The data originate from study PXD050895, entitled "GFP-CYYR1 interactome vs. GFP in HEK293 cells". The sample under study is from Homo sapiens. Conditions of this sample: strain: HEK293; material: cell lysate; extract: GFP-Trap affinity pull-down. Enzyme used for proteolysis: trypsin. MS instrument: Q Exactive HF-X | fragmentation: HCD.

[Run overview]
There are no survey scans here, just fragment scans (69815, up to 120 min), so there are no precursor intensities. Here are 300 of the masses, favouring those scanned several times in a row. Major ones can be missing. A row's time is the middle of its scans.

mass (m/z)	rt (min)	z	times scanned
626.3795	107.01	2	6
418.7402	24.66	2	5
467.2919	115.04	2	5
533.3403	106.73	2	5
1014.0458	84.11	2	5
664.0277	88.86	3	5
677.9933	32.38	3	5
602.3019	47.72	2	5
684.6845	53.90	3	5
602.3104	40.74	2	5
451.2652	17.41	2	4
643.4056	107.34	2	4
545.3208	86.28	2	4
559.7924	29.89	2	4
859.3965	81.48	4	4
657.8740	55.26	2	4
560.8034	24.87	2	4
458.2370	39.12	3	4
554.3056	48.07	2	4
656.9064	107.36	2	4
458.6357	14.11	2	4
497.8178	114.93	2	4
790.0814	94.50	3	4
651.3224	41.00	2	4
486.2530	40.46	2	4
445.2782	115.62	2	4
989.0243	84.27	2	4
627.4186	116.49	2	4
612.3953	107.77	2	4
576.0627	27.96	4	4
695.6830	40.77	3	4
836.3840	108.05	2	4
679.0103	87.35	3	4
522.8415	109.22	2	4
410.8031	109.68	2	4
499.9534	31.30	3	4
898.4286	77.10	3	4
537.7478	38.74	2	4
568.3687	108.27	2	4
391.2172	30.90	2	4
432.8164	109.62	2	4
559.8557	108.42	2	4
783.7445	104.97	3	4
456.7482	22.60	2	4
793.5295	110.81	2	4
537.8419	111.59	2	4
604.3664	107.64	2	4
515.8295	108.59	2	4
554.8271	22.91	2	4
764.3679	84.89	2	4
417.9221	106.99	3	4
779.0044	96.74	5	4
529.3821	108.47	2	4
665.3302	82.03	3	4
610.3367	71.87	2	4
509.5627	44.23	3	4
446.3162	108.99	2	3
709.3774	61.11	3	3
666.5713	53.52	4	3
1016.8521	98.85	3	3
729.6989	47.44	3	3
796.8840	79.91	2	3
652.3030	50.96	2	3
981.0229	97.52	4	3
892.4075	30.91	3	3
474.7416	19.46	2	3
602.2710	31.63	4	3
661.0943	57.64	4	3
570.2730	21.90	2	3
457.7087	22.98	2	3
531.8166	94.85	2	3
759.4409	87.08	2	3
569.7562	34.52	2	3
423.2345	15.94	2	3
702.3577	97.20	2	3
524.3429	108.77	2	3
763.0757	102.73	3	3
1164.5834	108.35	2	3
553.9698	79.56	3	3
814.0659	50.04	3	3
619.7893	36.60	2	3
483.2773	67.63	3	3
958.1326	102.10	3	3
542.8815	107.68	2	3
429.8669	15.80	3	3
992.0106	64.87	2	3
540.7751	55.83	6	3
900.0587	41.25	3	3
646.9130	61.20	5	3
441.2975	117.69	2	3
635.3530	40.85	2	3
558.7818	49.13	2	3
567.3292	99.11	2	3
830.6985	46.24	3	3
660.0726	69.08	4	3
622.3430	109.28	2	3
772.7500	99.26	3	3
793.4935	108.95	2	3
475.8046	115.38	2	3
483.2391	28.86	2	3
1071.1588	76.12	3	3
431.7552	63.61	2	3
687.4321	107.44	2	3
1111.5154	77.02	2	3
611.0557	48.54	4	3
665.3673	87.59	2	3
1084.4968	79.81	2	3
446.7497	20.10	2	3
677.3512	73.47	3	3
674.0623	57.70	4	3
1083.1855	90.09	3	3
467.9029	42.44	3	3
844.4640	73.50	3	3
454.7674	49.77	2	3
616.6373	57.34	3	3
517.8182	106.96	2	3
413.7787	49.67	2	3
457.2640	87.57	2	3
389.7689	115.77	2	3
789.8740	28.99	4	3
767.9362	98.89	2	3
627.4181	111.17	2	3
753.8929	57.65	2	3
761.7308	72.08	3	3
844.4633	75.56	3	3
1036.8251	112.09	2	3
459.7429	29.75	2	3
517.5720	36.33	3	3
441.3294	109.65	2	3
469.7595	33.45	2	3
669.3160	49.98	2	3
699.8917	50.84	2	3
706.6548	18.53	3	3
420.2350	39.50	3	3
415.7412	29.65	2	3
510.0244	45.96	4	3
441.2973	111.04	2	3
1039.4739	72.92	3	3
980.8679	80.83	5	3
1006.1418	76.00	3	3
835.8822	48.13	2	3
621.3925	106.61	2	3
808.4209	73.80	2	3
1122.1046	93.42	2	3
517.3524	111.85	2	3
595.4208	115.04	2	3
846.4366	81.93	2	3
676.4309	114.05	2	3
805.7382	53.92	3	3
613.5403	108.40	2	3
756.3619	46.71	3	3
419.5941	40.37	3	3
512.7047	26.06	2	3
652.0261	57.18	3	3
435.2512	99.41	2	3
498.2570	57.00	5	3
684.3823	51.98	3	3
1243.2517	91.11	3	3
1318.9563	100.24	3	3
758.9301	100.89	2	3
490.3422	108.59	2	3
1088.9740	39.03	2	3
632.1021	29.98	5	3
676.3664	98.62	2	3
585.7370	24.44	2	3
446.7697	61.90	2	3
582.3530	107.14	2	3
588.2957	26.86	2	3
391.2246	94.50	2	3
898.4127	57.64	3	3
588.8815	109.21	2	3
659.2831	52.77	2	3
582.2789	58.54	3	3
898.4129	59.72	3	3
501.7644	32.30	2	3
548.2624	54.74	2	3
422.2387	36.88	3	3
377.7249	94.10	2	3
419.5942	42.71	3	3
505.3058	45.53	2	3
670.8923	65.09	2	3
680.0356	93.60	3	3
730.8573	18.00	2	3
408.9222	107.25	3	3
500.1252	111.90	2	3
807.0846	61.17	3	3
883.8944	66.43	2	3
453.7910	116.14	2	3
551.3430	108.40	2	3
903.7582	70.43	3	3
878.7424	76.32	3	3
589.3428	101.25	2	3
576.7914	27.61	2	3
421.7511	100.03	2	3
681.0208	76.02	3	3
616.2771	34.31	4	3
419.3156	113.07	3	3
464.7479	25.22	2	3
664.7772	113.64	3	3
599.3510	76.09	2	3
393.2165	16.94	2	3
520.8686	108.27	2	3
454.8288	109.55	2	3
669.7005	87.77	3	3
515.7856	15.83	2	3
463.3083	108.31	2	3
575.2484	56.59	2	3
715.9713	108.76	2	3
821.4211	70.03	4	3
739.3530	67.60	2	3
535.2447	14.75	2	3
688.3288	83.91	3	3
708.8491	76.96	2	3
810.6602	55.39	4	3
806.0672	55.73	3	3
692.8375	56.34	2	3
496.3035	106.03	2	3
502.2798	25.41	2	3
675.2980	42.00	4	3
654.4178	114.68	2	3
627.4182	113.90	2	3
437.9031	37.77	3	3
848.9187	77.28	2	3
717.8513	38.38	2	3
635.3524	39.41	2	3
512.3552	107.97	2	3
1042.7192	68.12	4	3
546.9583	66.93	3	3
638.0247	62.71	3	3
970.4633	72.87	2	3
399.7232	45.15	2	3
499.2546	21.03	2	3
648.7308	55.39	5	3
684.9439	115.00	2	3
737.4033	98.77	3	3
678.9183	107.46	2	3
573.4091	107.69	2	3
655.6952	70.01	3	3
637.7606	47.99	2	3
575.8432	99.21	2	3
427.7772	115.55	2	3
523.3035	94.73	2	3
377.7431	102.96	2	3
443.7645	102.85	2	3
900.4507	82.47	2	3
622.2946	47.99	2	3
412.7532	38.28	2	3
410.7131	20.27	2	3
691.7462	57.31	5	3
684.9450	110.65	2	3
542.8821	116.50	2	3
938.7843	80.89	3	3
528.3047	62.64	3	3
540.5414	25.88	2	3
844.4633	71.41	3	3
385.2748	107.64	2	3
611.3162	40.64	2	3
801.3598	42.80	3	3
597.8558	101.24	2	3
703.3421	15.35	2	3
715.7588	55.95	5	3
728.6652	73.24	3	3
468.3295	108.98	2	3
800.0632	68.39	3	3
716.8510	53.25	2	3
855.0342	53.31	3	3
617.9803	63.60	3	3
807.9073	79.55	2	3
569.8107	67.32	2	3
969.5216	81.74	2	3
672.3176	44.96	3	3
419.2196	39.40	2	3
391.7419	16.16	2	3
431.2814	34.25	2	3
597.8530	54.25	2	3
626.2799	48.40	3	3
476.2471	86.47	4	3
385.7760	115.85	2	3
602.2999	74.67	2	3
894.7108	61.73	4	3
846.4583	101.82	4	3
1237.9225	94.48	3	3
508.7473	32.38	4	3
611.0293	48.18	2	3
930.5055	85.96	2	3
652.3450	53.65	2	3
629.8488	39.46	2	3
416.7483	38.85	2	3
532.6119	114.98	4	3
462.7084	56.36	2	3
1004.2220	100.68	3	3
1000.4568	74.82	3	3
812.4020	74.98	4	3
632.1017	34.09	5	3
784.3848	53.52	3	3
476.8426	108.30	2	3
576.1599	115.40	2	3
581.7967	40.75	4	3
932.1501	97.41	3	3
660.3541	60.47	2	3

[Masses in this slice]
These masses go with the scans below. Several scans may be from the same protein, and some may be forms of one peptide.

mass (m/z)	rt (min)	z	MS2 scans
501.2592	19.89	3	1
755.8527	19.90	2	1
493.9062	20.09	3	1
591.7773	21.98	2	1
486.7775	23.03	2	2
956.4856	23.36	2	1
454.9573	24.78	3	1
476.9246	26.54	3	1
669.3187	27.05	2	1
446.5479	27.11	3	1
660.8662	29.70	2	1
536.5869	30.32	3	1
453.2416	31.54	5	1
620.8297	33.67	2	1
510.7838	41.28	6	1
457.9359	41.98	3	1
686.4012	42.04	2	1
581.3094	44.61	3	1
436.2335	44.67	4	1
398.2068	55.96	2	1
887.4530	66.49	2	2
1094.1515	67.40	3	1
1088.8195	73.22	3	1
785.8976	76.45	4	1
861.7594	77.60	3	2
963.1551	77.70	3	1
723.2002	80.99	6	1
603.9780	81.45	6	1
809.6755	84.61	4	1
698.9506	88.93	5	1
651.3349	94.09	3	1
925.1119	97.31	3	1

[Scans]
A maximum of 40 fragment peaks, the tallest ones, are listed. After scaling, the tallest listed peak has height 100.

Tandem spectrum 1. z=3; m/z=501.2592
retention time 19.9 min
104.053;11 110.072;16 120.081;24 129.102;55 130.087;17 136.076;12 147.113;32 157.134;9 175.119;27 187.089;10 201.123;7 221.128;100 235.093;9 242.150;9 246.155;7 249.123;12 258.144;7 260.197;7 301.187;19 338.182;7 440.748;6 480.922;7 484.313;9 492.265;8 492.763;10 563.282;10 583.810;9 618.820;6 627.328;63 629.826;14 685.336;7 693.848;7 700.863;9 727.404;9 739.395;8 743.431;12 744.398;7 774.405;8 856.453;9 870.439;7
Identified fragments: 147.113 [y1] | 743.431 [y6] | 440.748 [y7^2] | 583.810 [y10^2] | 627.328 [y11^2] | 700.863 [y12^2] | 249.123 [b2] | 129.102 [y1-H2O] | 130.087 [y1-NH3] | 618.820 [y11-NH3^2] | 221.128 [a2] | 110.072 [immonium H] | 120.081 [immonium F]
Best hit: TFSGQTHGFVHRK, probability 99%
Protein: Carboxymethylenebutenolidase homolog (CMBL, Q96DG6)

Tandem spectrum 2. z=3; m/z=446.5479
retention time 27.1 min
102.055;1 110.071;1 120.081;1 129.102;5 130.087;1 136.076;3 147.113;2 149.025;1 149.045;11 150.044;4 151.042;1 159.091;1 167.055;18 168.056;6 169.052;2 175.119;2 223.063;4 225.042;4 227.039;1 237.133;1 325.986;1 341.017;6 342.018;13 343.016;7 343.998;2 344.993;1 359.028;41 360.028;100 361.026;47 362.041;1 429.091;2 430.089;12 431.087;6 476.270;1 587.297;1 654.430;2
Identified fragments: 147.113 [y1] | 587.297 [b5] | 129.102 [y1-H2O] | 130.087 [y1-NH3]
Best hit: RDLMACAQTGSGK, probability 60%
Protein: ATP-dependent RNA helicase DDX3X (DDX3X, O00571) (or a close relative), if the peptide is right

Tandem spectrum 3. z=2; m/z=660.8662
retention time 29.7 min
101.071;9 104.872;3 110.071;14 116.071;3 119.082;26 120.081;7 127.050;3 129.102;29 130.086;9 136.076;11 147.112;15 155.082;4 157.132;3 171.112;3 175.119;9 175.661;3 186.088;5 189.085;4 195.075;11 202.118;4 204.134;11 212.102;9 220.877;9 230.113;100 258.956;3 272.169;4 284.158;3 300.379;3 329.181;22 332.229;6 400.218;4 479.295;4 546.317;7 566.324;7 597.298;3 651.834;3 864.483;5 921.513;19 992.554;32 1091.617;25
Identified fragments: 147.112 [y1] | 204.134 [y2] | 332.229 [y3] | 479.295 [y4] | 566.324 [y5] | 864.483 [y8] | 921.513 [y9] | 992.554 [y10] | 1091.617 [y11] | 546.317 [y11^2] | 230.113 [b2] | 329.181 [b3] | 400.218 [b4] | 129.102 [y1-H2O] | 130.086 [y1-NH3] | 212.102 [b2-H2O] | 202.118 [a2] | 171.112 [internal-VA] | 186.088 [internal-GQ] | 101.071 [immonium Q] | 120.081 [immonium F]
Best hit: TQVAGGQLSFKGK, probability 99%
Protein: Ran GTPase-activating protein 1 (RANGAP1, P46060)

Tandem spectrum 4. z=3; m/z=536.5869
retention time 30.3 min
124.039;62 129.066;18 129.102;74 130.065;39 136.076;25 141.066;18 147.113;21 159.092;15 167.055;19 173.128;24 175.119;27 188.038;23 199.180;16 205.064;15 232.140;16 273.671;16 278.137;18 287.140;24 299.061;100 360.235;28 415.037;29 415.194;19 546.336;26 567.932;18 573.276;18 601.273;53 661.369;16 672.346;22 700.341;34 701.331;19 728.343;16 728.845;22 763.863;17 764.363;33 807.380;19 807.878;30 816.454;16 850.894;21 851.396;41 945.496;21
Identified fragments: 147.113 [y1] | 807.380 [y7] | 573.276 [b5] | 287.140 [b5^2] | 129.102 [y1-H2O] | 601.273 [y5-H2O] | 278.137 [b5-H2O^2]
Best hit: M[Oxidation]EKAPIDTSDVEEK, probability 60%
Protein: Exosome complex component RRP45 (EXOSC9, Q06265), if the peptide is right

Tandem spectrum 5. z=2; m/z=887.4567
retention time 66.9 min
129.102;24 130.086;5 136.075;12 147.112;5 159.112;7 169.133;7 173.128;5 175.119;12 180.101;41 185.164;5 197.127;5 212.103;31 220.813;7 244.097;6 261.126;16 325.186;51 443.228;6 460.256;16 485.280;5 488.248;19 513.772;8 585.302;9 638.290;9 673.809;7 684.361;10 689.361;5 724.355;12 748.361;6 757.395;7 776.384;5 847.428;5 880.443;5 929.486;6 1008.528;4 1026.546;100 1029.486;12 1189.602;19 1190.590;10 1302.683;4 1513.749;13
Identified fragments: 147.112 [y1] | 929.486 [y9] | 1026.546 [y10] | 513.772 [y10^2] | 1189.602 [y11] | 1302.683 [y12] | 757.395 [y14^2] | 261.126 [b2] | 585.302 [b5] | 748.361 [b6] | 129.102 [y1-H2O] | 130.086 [y1-NH3] | 1008.528 [y10-H2O] | 197.127 [b2-CH4SO] | 325.186 [internal-PNL] | 488.248 [internal-PNLY] | 136.075 [immonium Y]
Best hit: LM[Oxidation]PNLYPPETIADGVK, probability 90%
Protein: Serine racemase (SRR, Q9GZT4)

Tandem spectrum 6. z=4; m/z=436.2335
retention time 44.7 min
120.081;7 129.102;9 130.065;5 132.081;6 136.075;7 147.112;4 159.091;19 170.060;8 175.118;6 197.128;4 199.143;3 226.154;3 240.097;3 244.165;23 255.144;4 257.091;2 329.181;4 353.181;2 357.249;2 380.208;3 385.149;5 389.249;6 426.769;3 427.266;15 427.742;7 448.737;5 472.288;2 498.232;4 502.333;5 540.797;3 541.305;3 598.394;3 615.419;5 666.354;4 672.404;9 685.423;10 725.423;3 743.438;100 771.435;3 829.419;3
Identified fragments: 147.112 [y1] | 666.354 [y5] | 829.419 [y6] | 129.102 [y1-H2O] | 197.128 [b2-H2O] | 448.737 [b8-NH3^2] | 120.081 [immonium F] | 136.075 [immonium Y]
Best hit: LTKVDDQIYSEFRK, probability 60%
Protein: Protein PBDC1 (PBDC1, Q9BVG4), if the peptide is right

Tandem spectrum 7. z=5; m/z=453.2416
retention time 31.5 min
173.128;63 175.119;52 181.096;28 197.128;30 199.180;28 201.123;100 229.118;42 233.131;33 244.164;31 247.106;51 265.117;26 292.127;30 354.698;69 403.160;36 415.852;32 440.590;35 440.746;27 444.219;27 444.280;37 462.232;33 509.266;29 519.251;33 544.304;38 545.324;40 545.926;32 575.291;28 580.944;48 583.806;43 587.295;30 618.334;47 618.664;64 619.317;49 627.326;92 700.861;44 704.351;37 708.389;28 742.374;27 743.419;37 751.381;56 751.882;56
Relative to scan 1, this peptide measures about 760.42 Da heavier. The peaks in common include that scan's y6, y7^2, y10^2, y11^2 and y12^2.
Identified fragments: 743.419 [y6] | 440.746 [y7^2] | 583.806 [y10^2] | 627.326 [y11^2] | 700.861 [y12^2] | 751.381 [y13^2] | 229.118 [b2] | 575.291 [b15^3] | 742.374 [y13-H2O^2] | 201.123 [a2] | 292.127 [internal-FSG] | 751.882 [y13^2 M+1]
Best hit: VEYQIKTFSGQTHGFVHRK, probability 90%
Protein: Carboxymethylenebutenolidase homolog (CMBL, Q96DG6)

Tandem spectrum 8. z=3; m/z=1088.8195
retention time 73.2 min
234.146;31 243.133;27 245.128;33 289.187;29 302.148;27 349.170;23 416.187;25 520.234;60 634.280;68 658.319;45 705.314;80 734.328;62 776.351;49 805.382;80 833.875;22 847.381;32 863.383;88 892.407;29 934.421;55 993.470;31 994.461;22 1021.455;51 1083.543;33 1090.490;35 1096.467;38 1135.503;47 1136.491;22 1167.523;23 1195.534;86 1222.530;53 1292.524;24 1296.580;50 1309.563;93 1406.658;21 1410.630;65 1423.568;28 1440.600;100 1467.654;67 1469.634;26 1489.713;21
Identified fragments: 234.146 [y2] | 349.170 [y3] | 520.234 [y5] | 634.280 [y6] | 705.314 [y7] | 776.351 [y8] | 863.383 [y9] | 934.421 [y10] | 1021.455 [y11] | 1135.503 [y12] | 1222.530 [y13] | 1309.563 [y14] | 1440.600 [y15] | 1136.491 [y23^2] | 416.187 [b4] | 658.319 [b6] | 805.382 [b7] | 892.407 [b8] | 993.470 [b9] | 1096.467 [b10] | 1195.534 [b11] | 1296.580 [b12] | 1410.630 [b13] | 1467.654 [b14] | 734.328 [b14^2] | 1292.524 [y14-NH3] | 1423.568 [y15-NH3] | 847.381 [b16-H2O^2] | 243.133 [internal-EL] | 245.128 [internal-PF] | 302.148 [internal-GPF]
Best hit: RGSDELFSTCVTNGPFIMSSNSASAANGNDSK, probability 99%
Protein: Polypyrimidine tract-binding protein 1 (PTBP1, P26599)

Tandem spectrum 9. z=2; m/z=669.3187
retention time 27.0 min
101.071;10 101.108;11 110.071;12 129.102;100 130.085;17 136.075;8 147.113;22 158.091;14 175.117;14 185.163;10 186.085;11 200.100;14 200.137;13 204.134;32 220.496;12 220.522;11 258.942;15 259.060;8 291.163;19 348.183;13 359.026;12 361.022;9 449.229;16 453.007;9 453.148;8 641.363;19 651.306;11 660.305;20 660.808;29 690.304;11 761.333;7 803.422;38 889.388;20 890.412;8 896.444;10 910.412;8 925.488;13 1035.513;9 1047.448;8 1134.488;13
Identified fragments: 147.113 [y1] | 204.134 [y2] | 291.163 [y3] | 348.183 [y4] | 449.229 [y5] | 690.304 [b6] | 761.333 [b7] | 889.388 [b8] | 1047.448 [b10] | 1134.488 [b11] | 129.102 [y1-H2O] | 130.085 [y1-NH3] | 660.305 [precursor-H2O^2] | 660.808 [precursor-NH3^2] | 101.071 [immonium Q] | 101.108 [immonium K]
Best hit: RDLMACAQTGSGK, probability 99%
Protein: ATP-dependent RNA helicase DDX3X (DDX3X, O00571) (or a close relative)

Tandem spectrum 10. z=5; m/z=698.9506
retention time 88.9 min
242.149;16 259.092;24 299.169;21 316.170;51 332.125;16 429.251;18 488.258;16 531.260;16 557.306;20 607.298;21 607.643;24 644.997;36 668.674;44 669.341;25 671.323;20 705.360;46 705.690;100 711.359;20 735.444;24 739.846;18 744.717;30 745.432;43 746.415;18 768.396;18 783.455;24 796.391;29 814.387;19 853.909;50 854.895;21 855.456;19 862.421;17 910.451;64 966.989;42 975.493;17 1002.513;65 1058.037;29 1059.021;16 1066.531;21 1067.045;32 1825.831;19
Identified fragments: 862.421 [y7] | 975.493 [y8] | 488.258 [y8^2] | 671.323 [y11^2] | 739.846 [y12^2] | 796.391 [y13^2] | 531.260 [y13^3] | 853.909 [y14^2] | 910.451 [y15^2] | 607.298 [y15^3] | 966.989 [y16^2] | 644.997 [y16^3] | 1002.513 [y17^2] | 668.674 [y17^3] | 1066.531 [y18^2] | 711.359 [y18^3] | 316.170 [b3] | 429.251 [b4] | 557.306 [b5] | 1058.037 [y18-NH3^2] | 814.387 [b8-H2O] | 1067.045 [b20-NH3^2] | 242.149 [internal-IQ] | 259.092 [internal-EE] | 299.169 [internal-AVQ]
Best hit: MALIQMGSVEEAVQALIDLHNHDLGENHHLR, probability 90%
Protein: Polypyrimidine tract-binding protein 1 (PTBP1, P26599)

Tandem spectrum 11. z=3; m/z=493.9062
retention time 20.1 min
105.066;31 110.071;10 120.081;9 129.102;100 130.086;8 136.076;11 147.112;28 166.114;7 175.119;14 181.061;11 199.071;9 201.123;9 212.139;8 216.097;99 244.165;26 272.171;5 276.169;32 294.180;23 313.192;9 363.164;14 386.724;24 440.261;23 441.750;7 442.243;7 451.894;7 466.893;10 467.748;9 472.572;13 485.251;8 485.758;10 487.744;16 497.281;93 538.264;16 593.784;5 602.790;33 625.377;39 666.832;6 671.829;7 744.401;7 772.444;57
Identified fragments: 175.119 [y1] | 166.114 [y2^2] | 487.744 [y8^2] | 538.264 [y9^2] | 602.790 [y10^2] | 666.832 [y11^2] | 593.784 [y10-H2O^2] | 212.139 [b2-CH4SO] | 472.572 [precursor-CH4SO^3]
Best hit: M[Oxidation]KETPLSNCERR, probability 90%
Protein: Exosome complex component RRP45 (EXOSC9, Q06265)

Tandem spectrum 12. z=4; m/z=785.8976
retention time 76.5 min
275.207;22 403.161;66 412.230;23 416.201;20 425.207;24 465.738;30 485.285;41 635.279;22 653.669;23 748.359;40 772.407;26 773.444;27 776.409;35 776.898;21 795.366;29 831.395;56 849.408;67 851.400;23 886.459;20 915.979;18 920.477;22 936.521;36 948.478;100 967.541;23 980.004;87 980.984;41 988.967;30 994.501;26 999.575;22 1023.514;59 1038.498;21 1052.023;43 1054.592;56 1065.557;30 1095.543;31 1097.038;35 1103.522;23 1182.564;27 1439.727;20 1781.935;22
Identified fragments: 275.207 [y2] | 773.444 [y7] | 936.521 [y8] | 1065.557 [y9] | 1439.727 [y12] | 980.004 [y17^2] | 653.669 [y17^3] | 1023.514 [y18^2] | 1097.038 [y19^2] | 635.279 [b5] | 748.359 [b6] | 849.408 [b7] | 425.207 [b7^2] | 948.478 [b8] | 1095.543 [b9] | 1182.564 [b10] | 851.400 [b15^2] | 988.967 [b17^2] | 1038.498 [b18^2] | 831.395 [b7-H2O] | 416.201 [b7-H2O^2] | 465.738 [b8-H2O^2] | 920.477 [a8]
Best hit: [Acetyl]-SYDRAITVFSPDGHLFQVEYAQEAVKK, probability 90%
Protein: Proteasome subunit alpha type-7 (PSMA7, O14818)

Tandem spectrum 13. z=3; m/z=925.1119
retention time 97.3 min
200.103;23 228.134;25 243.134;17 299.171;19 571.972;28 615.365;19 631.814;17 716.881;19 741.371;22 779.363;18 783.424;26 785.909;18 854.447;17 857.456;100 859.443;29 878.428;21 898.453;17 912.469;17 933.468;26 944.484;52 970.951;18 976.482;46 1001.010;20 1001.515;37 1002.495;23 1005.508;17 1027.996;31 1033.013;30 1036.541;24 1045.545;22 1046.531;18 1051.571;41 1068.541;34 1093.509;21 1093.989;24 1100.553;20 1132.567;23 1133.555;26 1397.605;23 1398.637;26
Identified fragments: none made
Best hit: no peptide assigned

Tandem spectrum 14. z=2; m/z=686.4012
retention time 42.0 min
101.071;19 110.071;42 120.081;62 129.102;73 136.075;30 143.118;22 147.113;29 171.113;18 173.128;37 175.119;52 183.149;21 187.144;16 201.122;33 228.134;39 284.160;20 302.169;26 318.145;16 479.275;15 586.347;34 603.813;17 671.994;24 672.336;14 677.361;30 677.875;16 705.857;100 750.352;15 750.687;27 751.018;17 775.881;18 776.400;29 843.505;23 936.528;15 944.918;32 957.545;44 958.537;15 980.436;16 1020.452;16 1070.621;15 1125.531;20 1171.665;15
Identified fragments: 175.119 [y1] | 843.505 [y7] | 957.545 [y8] | 479.275 [y8^2] | 1070.621 [y9] | 1171.665 [y10] | 586.347 [y10^2] | 201.122 [b2] | 302.169 [b3] | 284.160 [b3-H2O] | 173.128 [a2] | 101.071 [immonium Q]
Best hit: SLTINGKEQLLR, probability 90%
Protein: Isoform B of DnaJ homolog subfamily B member 6 (DNAJB6, O75190-2)

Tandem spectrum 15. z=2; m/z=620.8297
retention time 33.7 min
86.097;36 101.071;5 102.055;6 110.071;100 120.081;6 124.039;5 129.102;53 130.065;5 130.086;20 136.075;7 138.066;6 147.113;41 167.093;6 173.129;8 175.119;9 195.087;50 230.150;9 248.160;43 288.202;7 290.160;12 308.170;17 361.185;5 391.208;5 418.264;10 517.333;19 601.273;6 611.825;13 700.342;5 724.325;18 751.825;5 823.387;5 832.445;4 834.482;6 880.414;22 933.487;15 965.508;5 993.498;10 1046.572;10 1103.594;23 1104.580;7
Identified fragments: 147.113 [y1] | 248.160 [y2] | 418.264 [y4] | 517.333 [y5] | 832.445 [y8] | 933.487 [y9] | 1046.572 [y10] | 1103.594 [y11] | 195.087 [b2] | 308.170 [b3] | 724.325 [b7] | 823.387 [b8] | 880.414 [b9] | 993.498 [b10] | 129.102 [y1-H2O] | 130.086 [y1-NH3] | 230.150 [y2-H2O] | 290.160 [b3-H2O] | 391.208 [b4-H2O] | 167.093 [a2] | 965.508 [a10] | 611.825 [precursor-H2O^2] | 86.097 [immonium L/I] | 102.055 [immonium E] | 110.071 [immonium H]
Best hit: HGLTEADVGITK, probability 99%
Protein: Pseudouridylate synthase 7 homolog (PUS7, Q96PZ0)

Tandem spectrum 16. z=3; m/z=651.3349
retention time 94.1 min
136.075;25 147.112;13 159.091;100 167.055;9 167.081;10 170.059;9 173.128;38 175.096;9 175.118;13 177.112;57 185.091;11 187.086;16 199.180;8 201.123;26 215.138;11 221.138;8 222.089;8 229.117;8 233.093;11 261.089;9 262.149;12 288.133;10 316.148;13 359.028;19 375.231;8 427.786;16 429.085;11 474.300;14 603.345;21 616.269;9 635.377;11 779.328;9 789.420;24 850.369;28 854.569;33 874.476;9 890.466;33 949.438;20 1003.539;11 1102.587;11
Identified fragments: 175.118 [y1] | 262.149 [y2] | 375.231 [y3] | 474.300 [y4] | 603.345 [y5] | 789.420 [y6] | 890.466 [y7] | 1003.539 [y8] | 616.269 [b5] | 779.328 [b6] | 850.369 [b7] | 949.438 [b8] | 173.128 [internal-LS-CO] | 201.123 [internal-LS] | 215.138 [internal-IT] | 229.117 [internal-DI] | 288.133 [internal-TW] | 136.075 [immonium Y] | 159.091 [immonium W]
Best hit: HDIYSYAVITWEVLSR, probability 99%
Protein: Receptor-interacting serine/threonine-protein kinase 2 (RIPK2, O43353)

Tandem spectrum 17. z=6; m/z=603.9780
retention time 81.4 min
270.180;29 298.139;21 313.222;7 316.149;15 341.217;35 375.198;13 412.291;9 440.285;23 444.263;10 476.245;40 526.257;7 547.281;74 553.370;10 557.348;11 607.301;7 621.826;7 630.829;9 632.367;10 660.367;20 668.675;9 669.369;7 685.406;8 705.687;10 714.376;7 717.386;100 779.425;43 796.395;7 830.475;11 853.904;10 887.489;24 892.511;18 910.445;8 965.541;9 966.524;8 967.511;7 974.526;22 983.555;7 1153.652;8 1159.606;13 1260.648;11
Compared with scan 10, this peptide measures about 128.11 Da heavier. The peaks in common include that scan's y13^2, y14^2, y15^2, y15^3 and y17^3. Shifted by that mass: that scan's b4 to 557.348 (b5 here), b5 to 685.406 (b6 here).
Identified fragments: 796.395 [y13^2] | 853.904 [y14^2] | 910.445 [y15^2] | 607.301 [y15^3] | 668.675 [y17^3] | 444.263 [b4] | 557.348 [b5] | 685.406 [b6]
Best hit: KMALIQMGSVEEAVQALIDLHNHDLGENHHLR, probability 60%
Protein: Polypyrimidine tract-binding protein 1 (PTBP1, P26599), if the peptide is right

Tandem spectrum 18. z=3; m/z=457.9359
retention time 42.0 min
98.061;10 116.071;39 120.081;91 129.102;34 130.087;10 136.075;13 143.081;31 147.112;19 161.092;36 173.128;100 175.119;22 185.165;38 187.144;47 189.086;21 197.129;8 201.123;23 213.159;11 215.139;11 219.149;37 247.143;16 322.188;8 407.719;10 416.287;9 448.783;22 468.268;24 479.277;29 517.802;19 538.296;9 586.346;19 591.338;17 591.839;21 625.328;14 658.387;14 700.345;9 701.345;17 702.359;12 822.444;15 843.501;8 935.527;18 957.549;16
The same neutral mass as scan 14, in a different charge state and at about the same time. Shared peaks include that scan's b2, y1, y7, y8, y8^2 and y10^2.
Identified fragments: 175.119 [y1] | 658.387 [y5] | 843.501 [y7] | 957.549 [y8] | 479.277 [y8^2] | 586.346 [y10^2] | 201.123 [b2] | 173.128 [a2]
Best hit: SLTINGKEQLLR, probability 90%
Protein: Isoform B of DnaJ homolog subfamily B member 6 (DNAJB6, O75190-2)

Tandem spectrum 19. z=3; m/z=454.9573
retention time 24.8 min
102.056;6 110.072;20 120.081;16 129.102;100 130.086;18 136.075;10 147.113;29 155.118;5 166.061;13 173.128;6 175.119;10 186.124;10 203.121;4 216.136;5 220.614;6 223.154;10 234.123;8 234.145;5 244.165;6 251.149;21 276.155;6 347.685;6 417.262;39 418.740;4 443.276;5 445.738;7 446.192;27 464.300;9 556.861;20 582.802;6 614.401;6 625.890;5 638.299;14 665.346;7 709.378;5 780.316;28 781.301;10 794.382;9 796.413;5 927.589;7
Identified fragments: 147.113 [y1] | 234.145 [y2] | 927.589 [y8] | 464.300 [y8^2] | 556.861 [y10^2] | 417.262 [y11^3] | 251.149 [b2] | 129.102 [y1-H2O] | 130.086 [y1-NH3] | 216.136 [y2-H2O] | 223.154 [a2] | 110.072 [immonium H]
Best hit: LHGKPIRITLSK, probability 90%
Protein: Polypyrimidine tract-binding protein 1 (PTBP1, P26599)

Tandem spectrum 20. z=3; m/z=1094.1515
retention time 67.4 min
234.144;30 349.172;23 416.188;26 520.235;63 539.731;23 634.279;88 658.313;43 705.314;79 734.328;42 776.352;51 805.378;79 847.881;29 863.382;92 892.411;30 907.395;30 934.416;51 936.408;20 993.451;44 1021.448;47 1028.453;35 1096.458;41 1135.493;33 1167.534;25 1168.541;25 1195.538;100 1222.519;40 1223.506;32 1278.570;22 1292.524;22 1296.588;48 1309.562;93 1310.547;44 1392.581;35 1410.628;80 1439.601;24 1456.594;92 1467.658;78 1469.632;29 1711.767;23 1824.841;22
Against scan 8, the neutral mass is about 16.00 Da heavier. Shared peaks include that scan's y7, y8, y9, y10, y11, y12, y13 and y14. Moved by the same mass: that scan's y15 to 1456.594.
Identified fragments: 234.144 [y2] | 349.172 [y3] | 520.235 [y5] | 634.279 [y6] | 705.314 [y7] | 776.352 [y8] | 863.382 [y9] | 934.416 [y10] | 1021.448 [y11] | 1135.493 [y12] | 1222.519 [y13] | 1309.562 [y14] | 1456.594 [y15] | 907.395 [y18^2] | 416.188 [b4] | 658.313 [b6] | 805.378 [b7] | 892.411 [b8] | 993.451 [b9] | 1096.458 [b10] | 1195.538 [b11] | 1296.588 [b12] | 1410.628 [b13] | 1467.658 [b14] | 734.328 [b14^2] | 1711.767 [b16] | 1824.841 [b17] | 1292.524 [y14-NH3] | 539.731 [b10-H2O^2] | 1278.570 [b12-H2O] | 847.881 [b16-NH3^2] | 1167.534 [a11] | 1168.541 [a11 M+1]
Best hit: RGSDELFSTCVTNGPFIM[Oxidation]SSNSASAANGNDSK, probability 99%
Protein: Polypyrimidine tract-binding protein 1 (PTBP1, P26599)

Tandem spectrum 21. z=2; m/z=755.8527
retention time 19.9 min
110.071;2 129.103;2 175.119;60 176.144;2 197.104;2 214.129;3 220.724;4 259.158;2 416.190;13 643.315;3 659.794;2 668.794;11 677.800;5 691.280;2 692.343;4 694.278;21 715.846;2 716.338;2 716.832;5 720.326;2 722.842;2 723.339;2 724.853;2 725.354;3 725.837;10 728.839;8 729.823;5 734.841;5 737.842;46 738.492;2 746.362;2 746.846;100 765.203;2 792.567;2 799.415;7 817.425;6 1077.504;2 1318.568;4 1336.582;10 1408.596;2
Identified fragments: 175.119 [y1] | 817.425 [y8] | 214.129 [b2] | 416.190 [b4] | 694.278 [b6] | 1336.582 [b13] | 668.794 [b13^2] | 799.415 [y8-H2O] | 1077.504 [y10-H2O] | 197.104 [b2-NH3] | 1318.568 [b13-H2O] | 659.794 [b13-H2O^2] | 746.846 [precursor-H2O^2]
Best hit: GRSDYDGIGSRGDR, probability 90%
Protein: ATP-dependent RNA helicase DDX3X (DDX3X, O00571)

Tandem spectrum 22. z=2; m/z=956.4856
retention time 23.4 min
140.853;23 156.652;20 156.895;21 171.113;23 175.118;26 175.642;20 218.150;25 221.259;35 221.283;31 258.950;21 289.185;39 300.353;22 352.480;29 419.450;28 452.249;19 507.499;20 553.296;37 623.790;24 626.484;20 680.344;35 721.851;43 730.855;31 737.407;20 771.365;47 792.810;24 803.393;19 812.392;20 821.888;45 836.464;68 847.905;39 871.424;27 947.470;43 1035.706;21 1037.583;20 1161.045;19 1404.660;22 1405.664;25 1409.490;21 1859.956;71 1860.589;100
Identified fragments: 218.150 [y2] | 289.185 [y3] | 452.249 [y4] | 553.296 [y5] | 737.407 [y7] | 1404.660 [y14] | 771.365 [y15^2] | 821.888 [y16^2] | 871.424 [y17^2] | 171.113 [b2] | 623.790 [b13^2] | 680.344 [b14^2] | 730.855 [b15^2] | 812.392 [b16^2] | 847.905 [b17^2] | 721.851 [b15-H2O^2] | 803.393 [b16-H2O^2] | 947.470 [precursor-H2O^2] | 1405.664 [y14 M+1]
Best hit: AVVTHSSGNHGQALTYAAK, probability 99%
Protein: Serine racemase (SRR, Q9GZT4)

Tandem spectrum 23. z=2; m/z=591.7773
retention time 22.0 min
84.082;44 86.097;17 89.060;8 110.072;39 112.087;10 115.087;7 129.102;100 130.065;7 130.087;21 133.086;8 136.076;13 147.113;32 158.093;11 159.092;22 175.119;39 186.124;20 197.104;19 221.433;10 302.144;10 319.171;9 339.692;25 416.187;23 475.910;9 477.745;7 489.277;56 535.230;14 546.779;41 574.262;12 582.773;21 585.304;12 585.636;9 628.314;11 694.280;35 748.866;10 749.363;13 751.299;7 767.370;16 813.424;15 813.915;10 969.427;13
Compared with scan 21, the neutral mass is about 328.15 Da lighter. Shared peaks include that scan's b4, b6 and y1. Shifted by that mass: that scan's y8 to 489.277 (y5 here).
Identified fragments: 175.119 [y1] | 319.171 [y3] | 489.277 [y5] | 767.370 [y7] | 969.427 [y9] | 416.187 [b4] | 694.280 [b6] | 751.299 [b7] | 158.093 [y1-NH3] | 302.144 [y3-NH3] | 749.363 [y7-H2O] | 197.104 [b2-NH3] | 582.773 [precursor-H2O^2] | 86.097 [immonium L/I] | 112.087 [immonium R-NH3] | 136.076 [immonium Y]
Best hit: GRSDYDGIGSR, probability 99%
Protein: ATP-dependent RNA helicase DDX3X (DDX3X, O00571)

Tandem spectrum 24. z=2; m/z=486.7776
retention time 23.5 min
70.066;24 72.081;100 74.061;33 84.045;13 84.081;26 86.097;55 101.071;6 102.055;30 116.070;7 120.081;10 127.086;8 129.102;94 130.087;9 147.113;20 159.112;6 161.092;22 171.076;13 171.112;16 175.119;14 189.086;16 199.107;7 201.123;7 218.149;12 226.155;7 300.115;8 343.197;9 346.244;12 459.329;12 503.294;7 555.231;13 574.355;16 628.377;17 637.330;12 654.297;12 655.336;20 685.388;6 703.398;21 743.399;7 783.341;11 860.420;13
Identified fragments: 175.119 [y1] | 628.377 [y6] | 743.399 [y7] | 74.061 [a1] | 70.066 [immonium P] | 84.081 [immonium K-NH3] | 86.097 [immonium L/I]
Best hit: TKDPTAALR, probability 90%
Protein: Pseudouridylate synthase 7 homolog (PUS7, Q96PZ0)
Probable second peptide in the scan: TPKGPSSVEDIKAK (3+, m/z 486.27): 147.113 [y1] | 199.107 [b2] | 218.149 [y2] | 346.244 [y3] | 459.329 [y4] | 574.355 [y5] | 703.398 [y6]

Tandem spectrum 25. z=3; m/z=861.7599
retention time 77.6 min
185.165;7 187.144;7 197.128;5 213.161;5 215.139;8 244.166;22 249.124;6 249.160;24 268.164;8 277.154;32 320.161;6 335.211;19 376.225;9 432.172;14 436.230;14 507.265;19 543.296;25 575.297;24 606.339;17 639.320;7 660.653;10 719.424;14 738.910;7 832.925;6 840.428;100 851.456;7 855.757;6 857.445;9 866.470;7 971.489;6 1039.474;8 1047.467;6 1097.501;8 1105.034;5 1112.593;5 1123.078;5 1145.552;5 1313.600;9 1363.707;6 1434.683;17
Identified fragments: 335.211 [y5^2] | 575.297 [y9^2] | 832.925 [y13^2] | 277.154 [b2] | 376.225 [b3] | 1434.683 [b12] | 543.296 [y9-CH4SO^2] | 1039.474 [y17-NH3^2] | 1145.552 [y19-NH3^2] | 249.160 [a2] | 840.428 [precursor-CH4SO^3] | 855.757 [precursor-H2O^3]
Best hit: YLVLDEADRMLDM[Oxidation]GFEPQIRR, probability 90%
Protein: ATP-dependent RNA helicase DDX3X (DDX3X, O00571) (or a close relative)

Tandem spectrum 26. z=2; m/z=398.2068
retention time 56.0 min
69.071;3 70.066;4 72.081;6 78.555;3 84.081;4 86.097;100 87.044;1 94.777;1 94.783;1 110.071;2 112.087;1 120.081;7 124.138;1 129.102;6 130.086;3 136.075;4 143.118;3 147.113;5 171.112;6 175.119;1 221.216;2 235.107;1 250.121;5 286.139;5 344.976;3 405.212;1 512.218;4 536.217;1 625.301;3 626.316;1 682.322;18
Identified fragments: 147.113 [y1] | 250.121 [y2] | 512.218 [y4] | 625.301 [y5] | 682.322 [y6] | 171.112 [b2] | 129.102 [y1-H2O] | 130.086 [y1-NH3] | 143.118 [a2] | 286.139 [internal-GLD] | 84.081 [immonium K-NH3] | 86.097 [immonium L/I] | 120.081 [immonium F]
Best hit: IGLDFCK, probability 99%
Protein: ATP-dependent RNA helicase DDX3X (DDX3X, O00571) (or a close relative)

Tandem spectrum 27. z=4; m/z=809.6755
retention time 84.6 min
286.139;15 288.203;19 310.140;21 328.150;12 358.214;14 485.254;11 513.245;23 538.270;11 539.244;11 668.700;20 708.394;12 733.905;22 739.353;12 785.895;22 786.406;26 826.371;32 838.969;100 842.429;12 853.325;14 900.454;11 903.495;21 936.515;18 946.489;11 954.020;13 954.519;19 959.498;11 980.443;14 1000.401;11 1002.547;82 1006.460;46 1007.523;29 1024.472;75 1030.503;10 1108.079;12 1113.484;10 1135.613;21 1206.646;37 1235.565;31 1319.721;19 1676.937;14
Identified fragments: 785.895 [y13^2] | 842.429 [y14^2] | 1030.503 [y17^2] | 946.489 [y24^3] | 286.139 [b3]
Best hit: GLDISNVKHVINFDLPSDIEEYVHRIGR, probability 60%
Protein: ATP-dependent RNA helicase DDX3X (DDX3X, O00571), if the peptide is right

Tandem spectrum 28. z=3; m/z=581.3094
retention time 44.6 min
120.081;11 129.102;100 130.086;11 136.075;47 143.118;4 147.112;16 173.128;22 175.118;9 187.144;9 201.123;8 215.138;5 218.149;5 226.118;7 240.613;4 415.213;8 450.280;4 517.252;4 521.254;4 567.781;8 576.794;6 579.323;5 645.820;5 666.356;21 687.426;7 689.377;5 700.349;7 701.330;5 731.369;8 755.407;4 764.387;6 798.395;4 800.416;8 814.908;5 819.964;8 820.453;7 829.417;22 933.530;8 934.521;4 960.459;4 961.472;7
Identified fragments: 147.112 [y1] | 450.280 [y3] | 579.323 [y4] | 666.356 [y5] | 829.417 [y6] | 415.213 [y6^2] | 700.349 [y11^2] | 764.387 [y12^2] | 814.908 [y13^2] | 215.138 [b2] | 800.416 [b7] | 798.395 [b13^2] | 129.102 [y1-H2O] | 130.086 [y1-NH3] | 187.144 [a2] | 120.081 [immonium F] | 136.075 [immonium Y]
Best hit: LTKVDDQIYSEFRK, probability 99%
Protein: Protein PBDC1 (PBDC1, Q9BVG4)

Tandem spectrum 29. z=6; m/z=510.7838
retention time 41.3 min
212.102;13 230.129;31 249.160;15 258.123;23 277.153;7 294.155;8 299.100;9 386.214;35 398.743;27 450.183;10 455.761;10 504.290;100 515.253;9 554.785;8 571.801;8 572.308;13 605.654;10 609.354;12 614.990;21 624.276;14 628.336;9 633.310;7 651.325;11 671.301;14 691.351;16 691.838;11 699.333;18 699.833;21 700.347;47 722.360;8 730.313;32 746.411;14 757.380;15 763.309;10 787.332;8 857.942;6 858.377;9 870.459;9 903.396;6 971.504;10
Identified fragments: 398.743 [y7^2] | 455.761 [y8^2] | 504.290 [y9^2] | 609.354 [y11^2] | 857.942 [b16^2] | 572.308 [b16^3] | 614.990 [b17^3] | 757.380 [b14-NH3^2]
Best hit: TGTVARDPVQDHRPLAQPLPNPSAPLRR, probability 60%
Protein: Katanin p80 WD40 repeat-containing subunit B1 (KATNB1, Q9BVA0), if the peptide is right

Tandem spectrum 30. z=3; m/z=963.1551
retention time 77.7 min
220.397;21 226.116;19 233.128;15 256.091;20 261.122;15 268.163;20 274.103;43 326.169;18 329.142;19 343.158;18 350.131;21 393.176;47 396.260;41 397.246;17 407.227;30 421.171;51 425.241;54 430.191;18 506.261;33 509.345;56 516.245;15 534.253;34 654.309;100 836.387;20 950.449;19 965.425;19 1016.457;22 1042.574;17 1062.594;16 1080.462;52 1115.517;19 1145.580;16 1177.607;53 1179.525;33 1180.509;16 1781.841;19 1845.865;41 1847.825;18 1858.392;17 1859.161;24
Identified fragments: 836.387 [y7] | 965.425 [y8] | 1080.462 [y9] | 1179.525 [y10] | 1845.865 [y16] | 1177.607 [y21^2] | 274.103 [b3] | 421.171 [b4] | 534.253 [b5] | 1042.574 [b10] | 1016.457 [y9-CH4SO] | 256.091 [b3-H2O] | 516.245 [b5-H2O] | 393.176 [a4] | 506.261 [a5] | 268.163 [internal-PAV] | 329.142 [internal-QAE] | 350.131 [internal-SDF] | 396.260 [internal-PAVK] | 509.345 [internal-PAVKI]
Best hit: ASDFLPAVKIPQQAELVDEDAM[Oxidation]SQIR, probability 90%
Protein: Katanin p80 WD40 repeat-containing subunit B1 (KATNB1, Q9BVA0)

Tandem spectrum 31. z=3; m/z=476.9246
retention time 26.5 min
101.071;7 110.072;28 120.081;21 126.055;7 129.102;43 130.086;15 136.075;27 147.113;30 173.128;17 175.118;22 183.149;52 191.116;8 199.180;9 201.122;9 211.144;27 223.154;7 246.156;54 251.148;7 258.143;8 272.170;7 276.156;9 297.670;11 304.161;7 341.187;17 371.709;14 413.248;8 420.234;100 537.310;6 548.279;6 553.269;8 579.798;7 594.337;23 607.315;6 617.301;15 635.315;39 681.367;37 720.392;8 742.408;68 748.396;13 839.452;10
Identified fragments: 147.113 [y1] | 537.310 [y4] | 594.337 [y5] | 297.670 [y5^2] | 681.367 [y6] | 341.187 [y6^2] | 548.279 [b4] | 635.315 [b5] | 748.396 [b6] | 129.102 [y1-H2O] | 130.086 [y1-NH3] | 617.301 [b5-H2O] | 607.315 [a5] | 258.143 [internal-LSG] | 136.075 [immonium Y]
Best hit: IRDYSLSGAYRK, probability 99%
Protein: Pseudouridylate synthase 7 homolog (PUS7, Q96PZ0)

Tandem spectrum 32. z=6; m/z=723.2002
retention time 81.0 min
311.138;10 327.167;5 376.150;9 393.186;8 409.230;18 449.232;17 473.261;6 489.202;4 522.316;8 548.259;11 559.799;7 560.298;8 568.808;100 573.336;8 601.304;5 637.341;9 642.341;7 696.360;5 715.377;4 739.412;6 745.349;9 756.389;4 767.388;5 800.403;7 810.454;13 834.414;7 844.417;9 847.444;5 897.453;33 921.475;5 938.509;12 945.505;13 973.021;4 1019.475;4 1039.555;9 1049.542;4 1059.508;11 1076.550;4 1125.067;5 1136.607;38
Identified fragments: 409.230 [y3] | 522.316 [y4] | 637.341 [y5] | 800.403 [y6] | 897.453 [y7] | 449.232 [y7^2] | 745.349 [b6] | 844.417 [b7] | 1059.508 [b9] | 376.150 [internal-PYD]
Best hit: KQPFEDVTNPLQIMYSVSQGHRPVINEESLPYDIPHR, probability 60%
Protein: Receptor-interacting serine/threonine-protein kinase 2 (RIPK2, O43353), if the peptide is right

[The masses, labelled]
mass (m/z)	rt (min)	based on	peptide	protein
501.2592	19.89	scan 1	TFSGQTHGFVHRK	CMBL
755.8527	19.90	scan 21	GRSDYDGIGSRGDR	DDX3X
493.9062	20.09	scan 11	M[Oxidation]KETPLSNCERR	EXOSC9
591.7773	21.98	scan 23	GRSDYDGIGSR	DDX3X
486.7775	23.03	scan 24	TKDPTAALR	PUS7
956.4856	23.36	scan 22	AVVTHSSGNHGQALTYAAK	SRR
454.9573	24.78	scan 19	LHGKPIRITLSK	PTBP1
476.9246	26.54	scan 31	IRDYSLSGAYRK	PUS7
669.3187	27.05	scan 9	RDLMACAQTGSGK	DDX3X (or a close relative)
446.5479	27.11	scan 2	RDLMACAQTGSGK (uncertain)	DDX3X (or a close relative), if the peptide is right
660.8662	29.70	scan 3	TQVAGGQLSFKGK	RANGAP1
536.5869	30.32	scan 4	M[Oxidation]EKAPIDTSDVEEK (uncertain)	EXOSC9, if the peptide is right
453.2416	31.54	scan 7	VEYQIKTFSGQTHGFVHRK	CMBL
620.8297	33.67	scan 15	HGLTEADVGITK	PUS7
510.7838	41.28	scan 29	TGTVARDPVQDHRPLAQPLPNPSAPLRR (uncertain)	KATNB1, if the peptide is right
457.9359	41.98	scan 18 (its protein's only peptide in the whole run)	SLTINGKEQLLR	DNAJB6 (rests on one peptide)
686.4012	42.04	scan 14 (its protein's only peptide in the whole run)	SLTINGKEQLLR	DNAJB6 (rests on one peptide)
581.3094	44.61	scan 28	LTKVDDQIYSEFRK	PBDC1
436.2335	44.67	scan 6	LTKVDDQIYSEFRK (uncertain)	PBDC1, if the peptide is right
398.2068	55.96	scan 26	IGLDFCK	DDX3X (or a close relative)
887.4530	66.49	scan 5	LM[Oxidation]PNLYPPETIADGVK	SRR
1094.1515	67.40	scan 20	RGSDELFSTCVTNGPFIM[Oxidation]SSNSASAANGNDSK	PTBP1
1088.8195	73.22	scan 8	RGSDELFSTCVTNGPFIMSSNSASAANGNDSK	PTBP1
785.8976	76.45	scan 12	[Acetyl]-SYDRAITVFSPDGHLFQVEYAQEAVKK	PSMA7
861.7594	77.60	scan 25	YLVLDEADRMLDM[Oxidation]GFEPQIRR	DDX3X (or a close relative)
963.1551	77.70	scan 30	ASDFLPAVKIPQQAELVDEDAM[Oxidation]SQIR	KATNB1
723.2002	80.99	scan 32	KQPFEDVTNPLQIMYSVSQGHRPVINEESLPYDIPHR (uncertain)	RIPK2, if the peptide is right
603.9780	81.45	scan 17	KMALIQMGSVEEAVQALIDLHNHDLGENHHLR (uncertain)	PTBP1, if the peptide is right
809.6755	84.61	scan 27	GLDISNVKHVINFDLPSDIEEYVHRIGR (uncertain)	DDX3X, if the peptide is right
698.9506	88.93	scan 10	MALIQMGSVEEAVQALIDLHNHDLGENHHLR	PTBP1
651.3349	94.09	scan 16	HDIYSYAVITWEVLSR	RIPK2
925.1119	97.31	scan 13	unknown	-

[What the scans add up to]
- Scans 1 and 7: 2 peptides of Carboxymethylenebutenolidase homolog (CMBL, Q96DG6). These scans cover residues 200-218 of its 245 residues.
- Scans 5 and 22: 2 peptides of Serine racemase (SRR, Q9GZT4). These scans cover residues 78-96 and 226-241 of its 340 residues.
- Scans 8, 10, 19 and 20: 3 peptides of Polypyrimidine tract-binding protein 1 (PTBP1, P26599). These scans cover residues 14-45, 425-436 and 519-549 of its 557 residues. Scan 17 may belong here too.
- Scans 9, 21, 23, 25 and 26: 5 peptides of ATP-dependent RNA helicase DDX3X (DDX3X, O00571). These scans cover residues 100-113, 218-230 and 336-363 of its 662 residues. 3 of the peptides could also come from a close relative. Scans 2 and 27 may belong here too.
- Scans 15, 24 and 31: 3 peptides of Pseudouridylate synthase 7 homolog (PUS7, Q96PZ0). These scans cover residues 107-118, 428-436 and 565-576 of its 661 residues.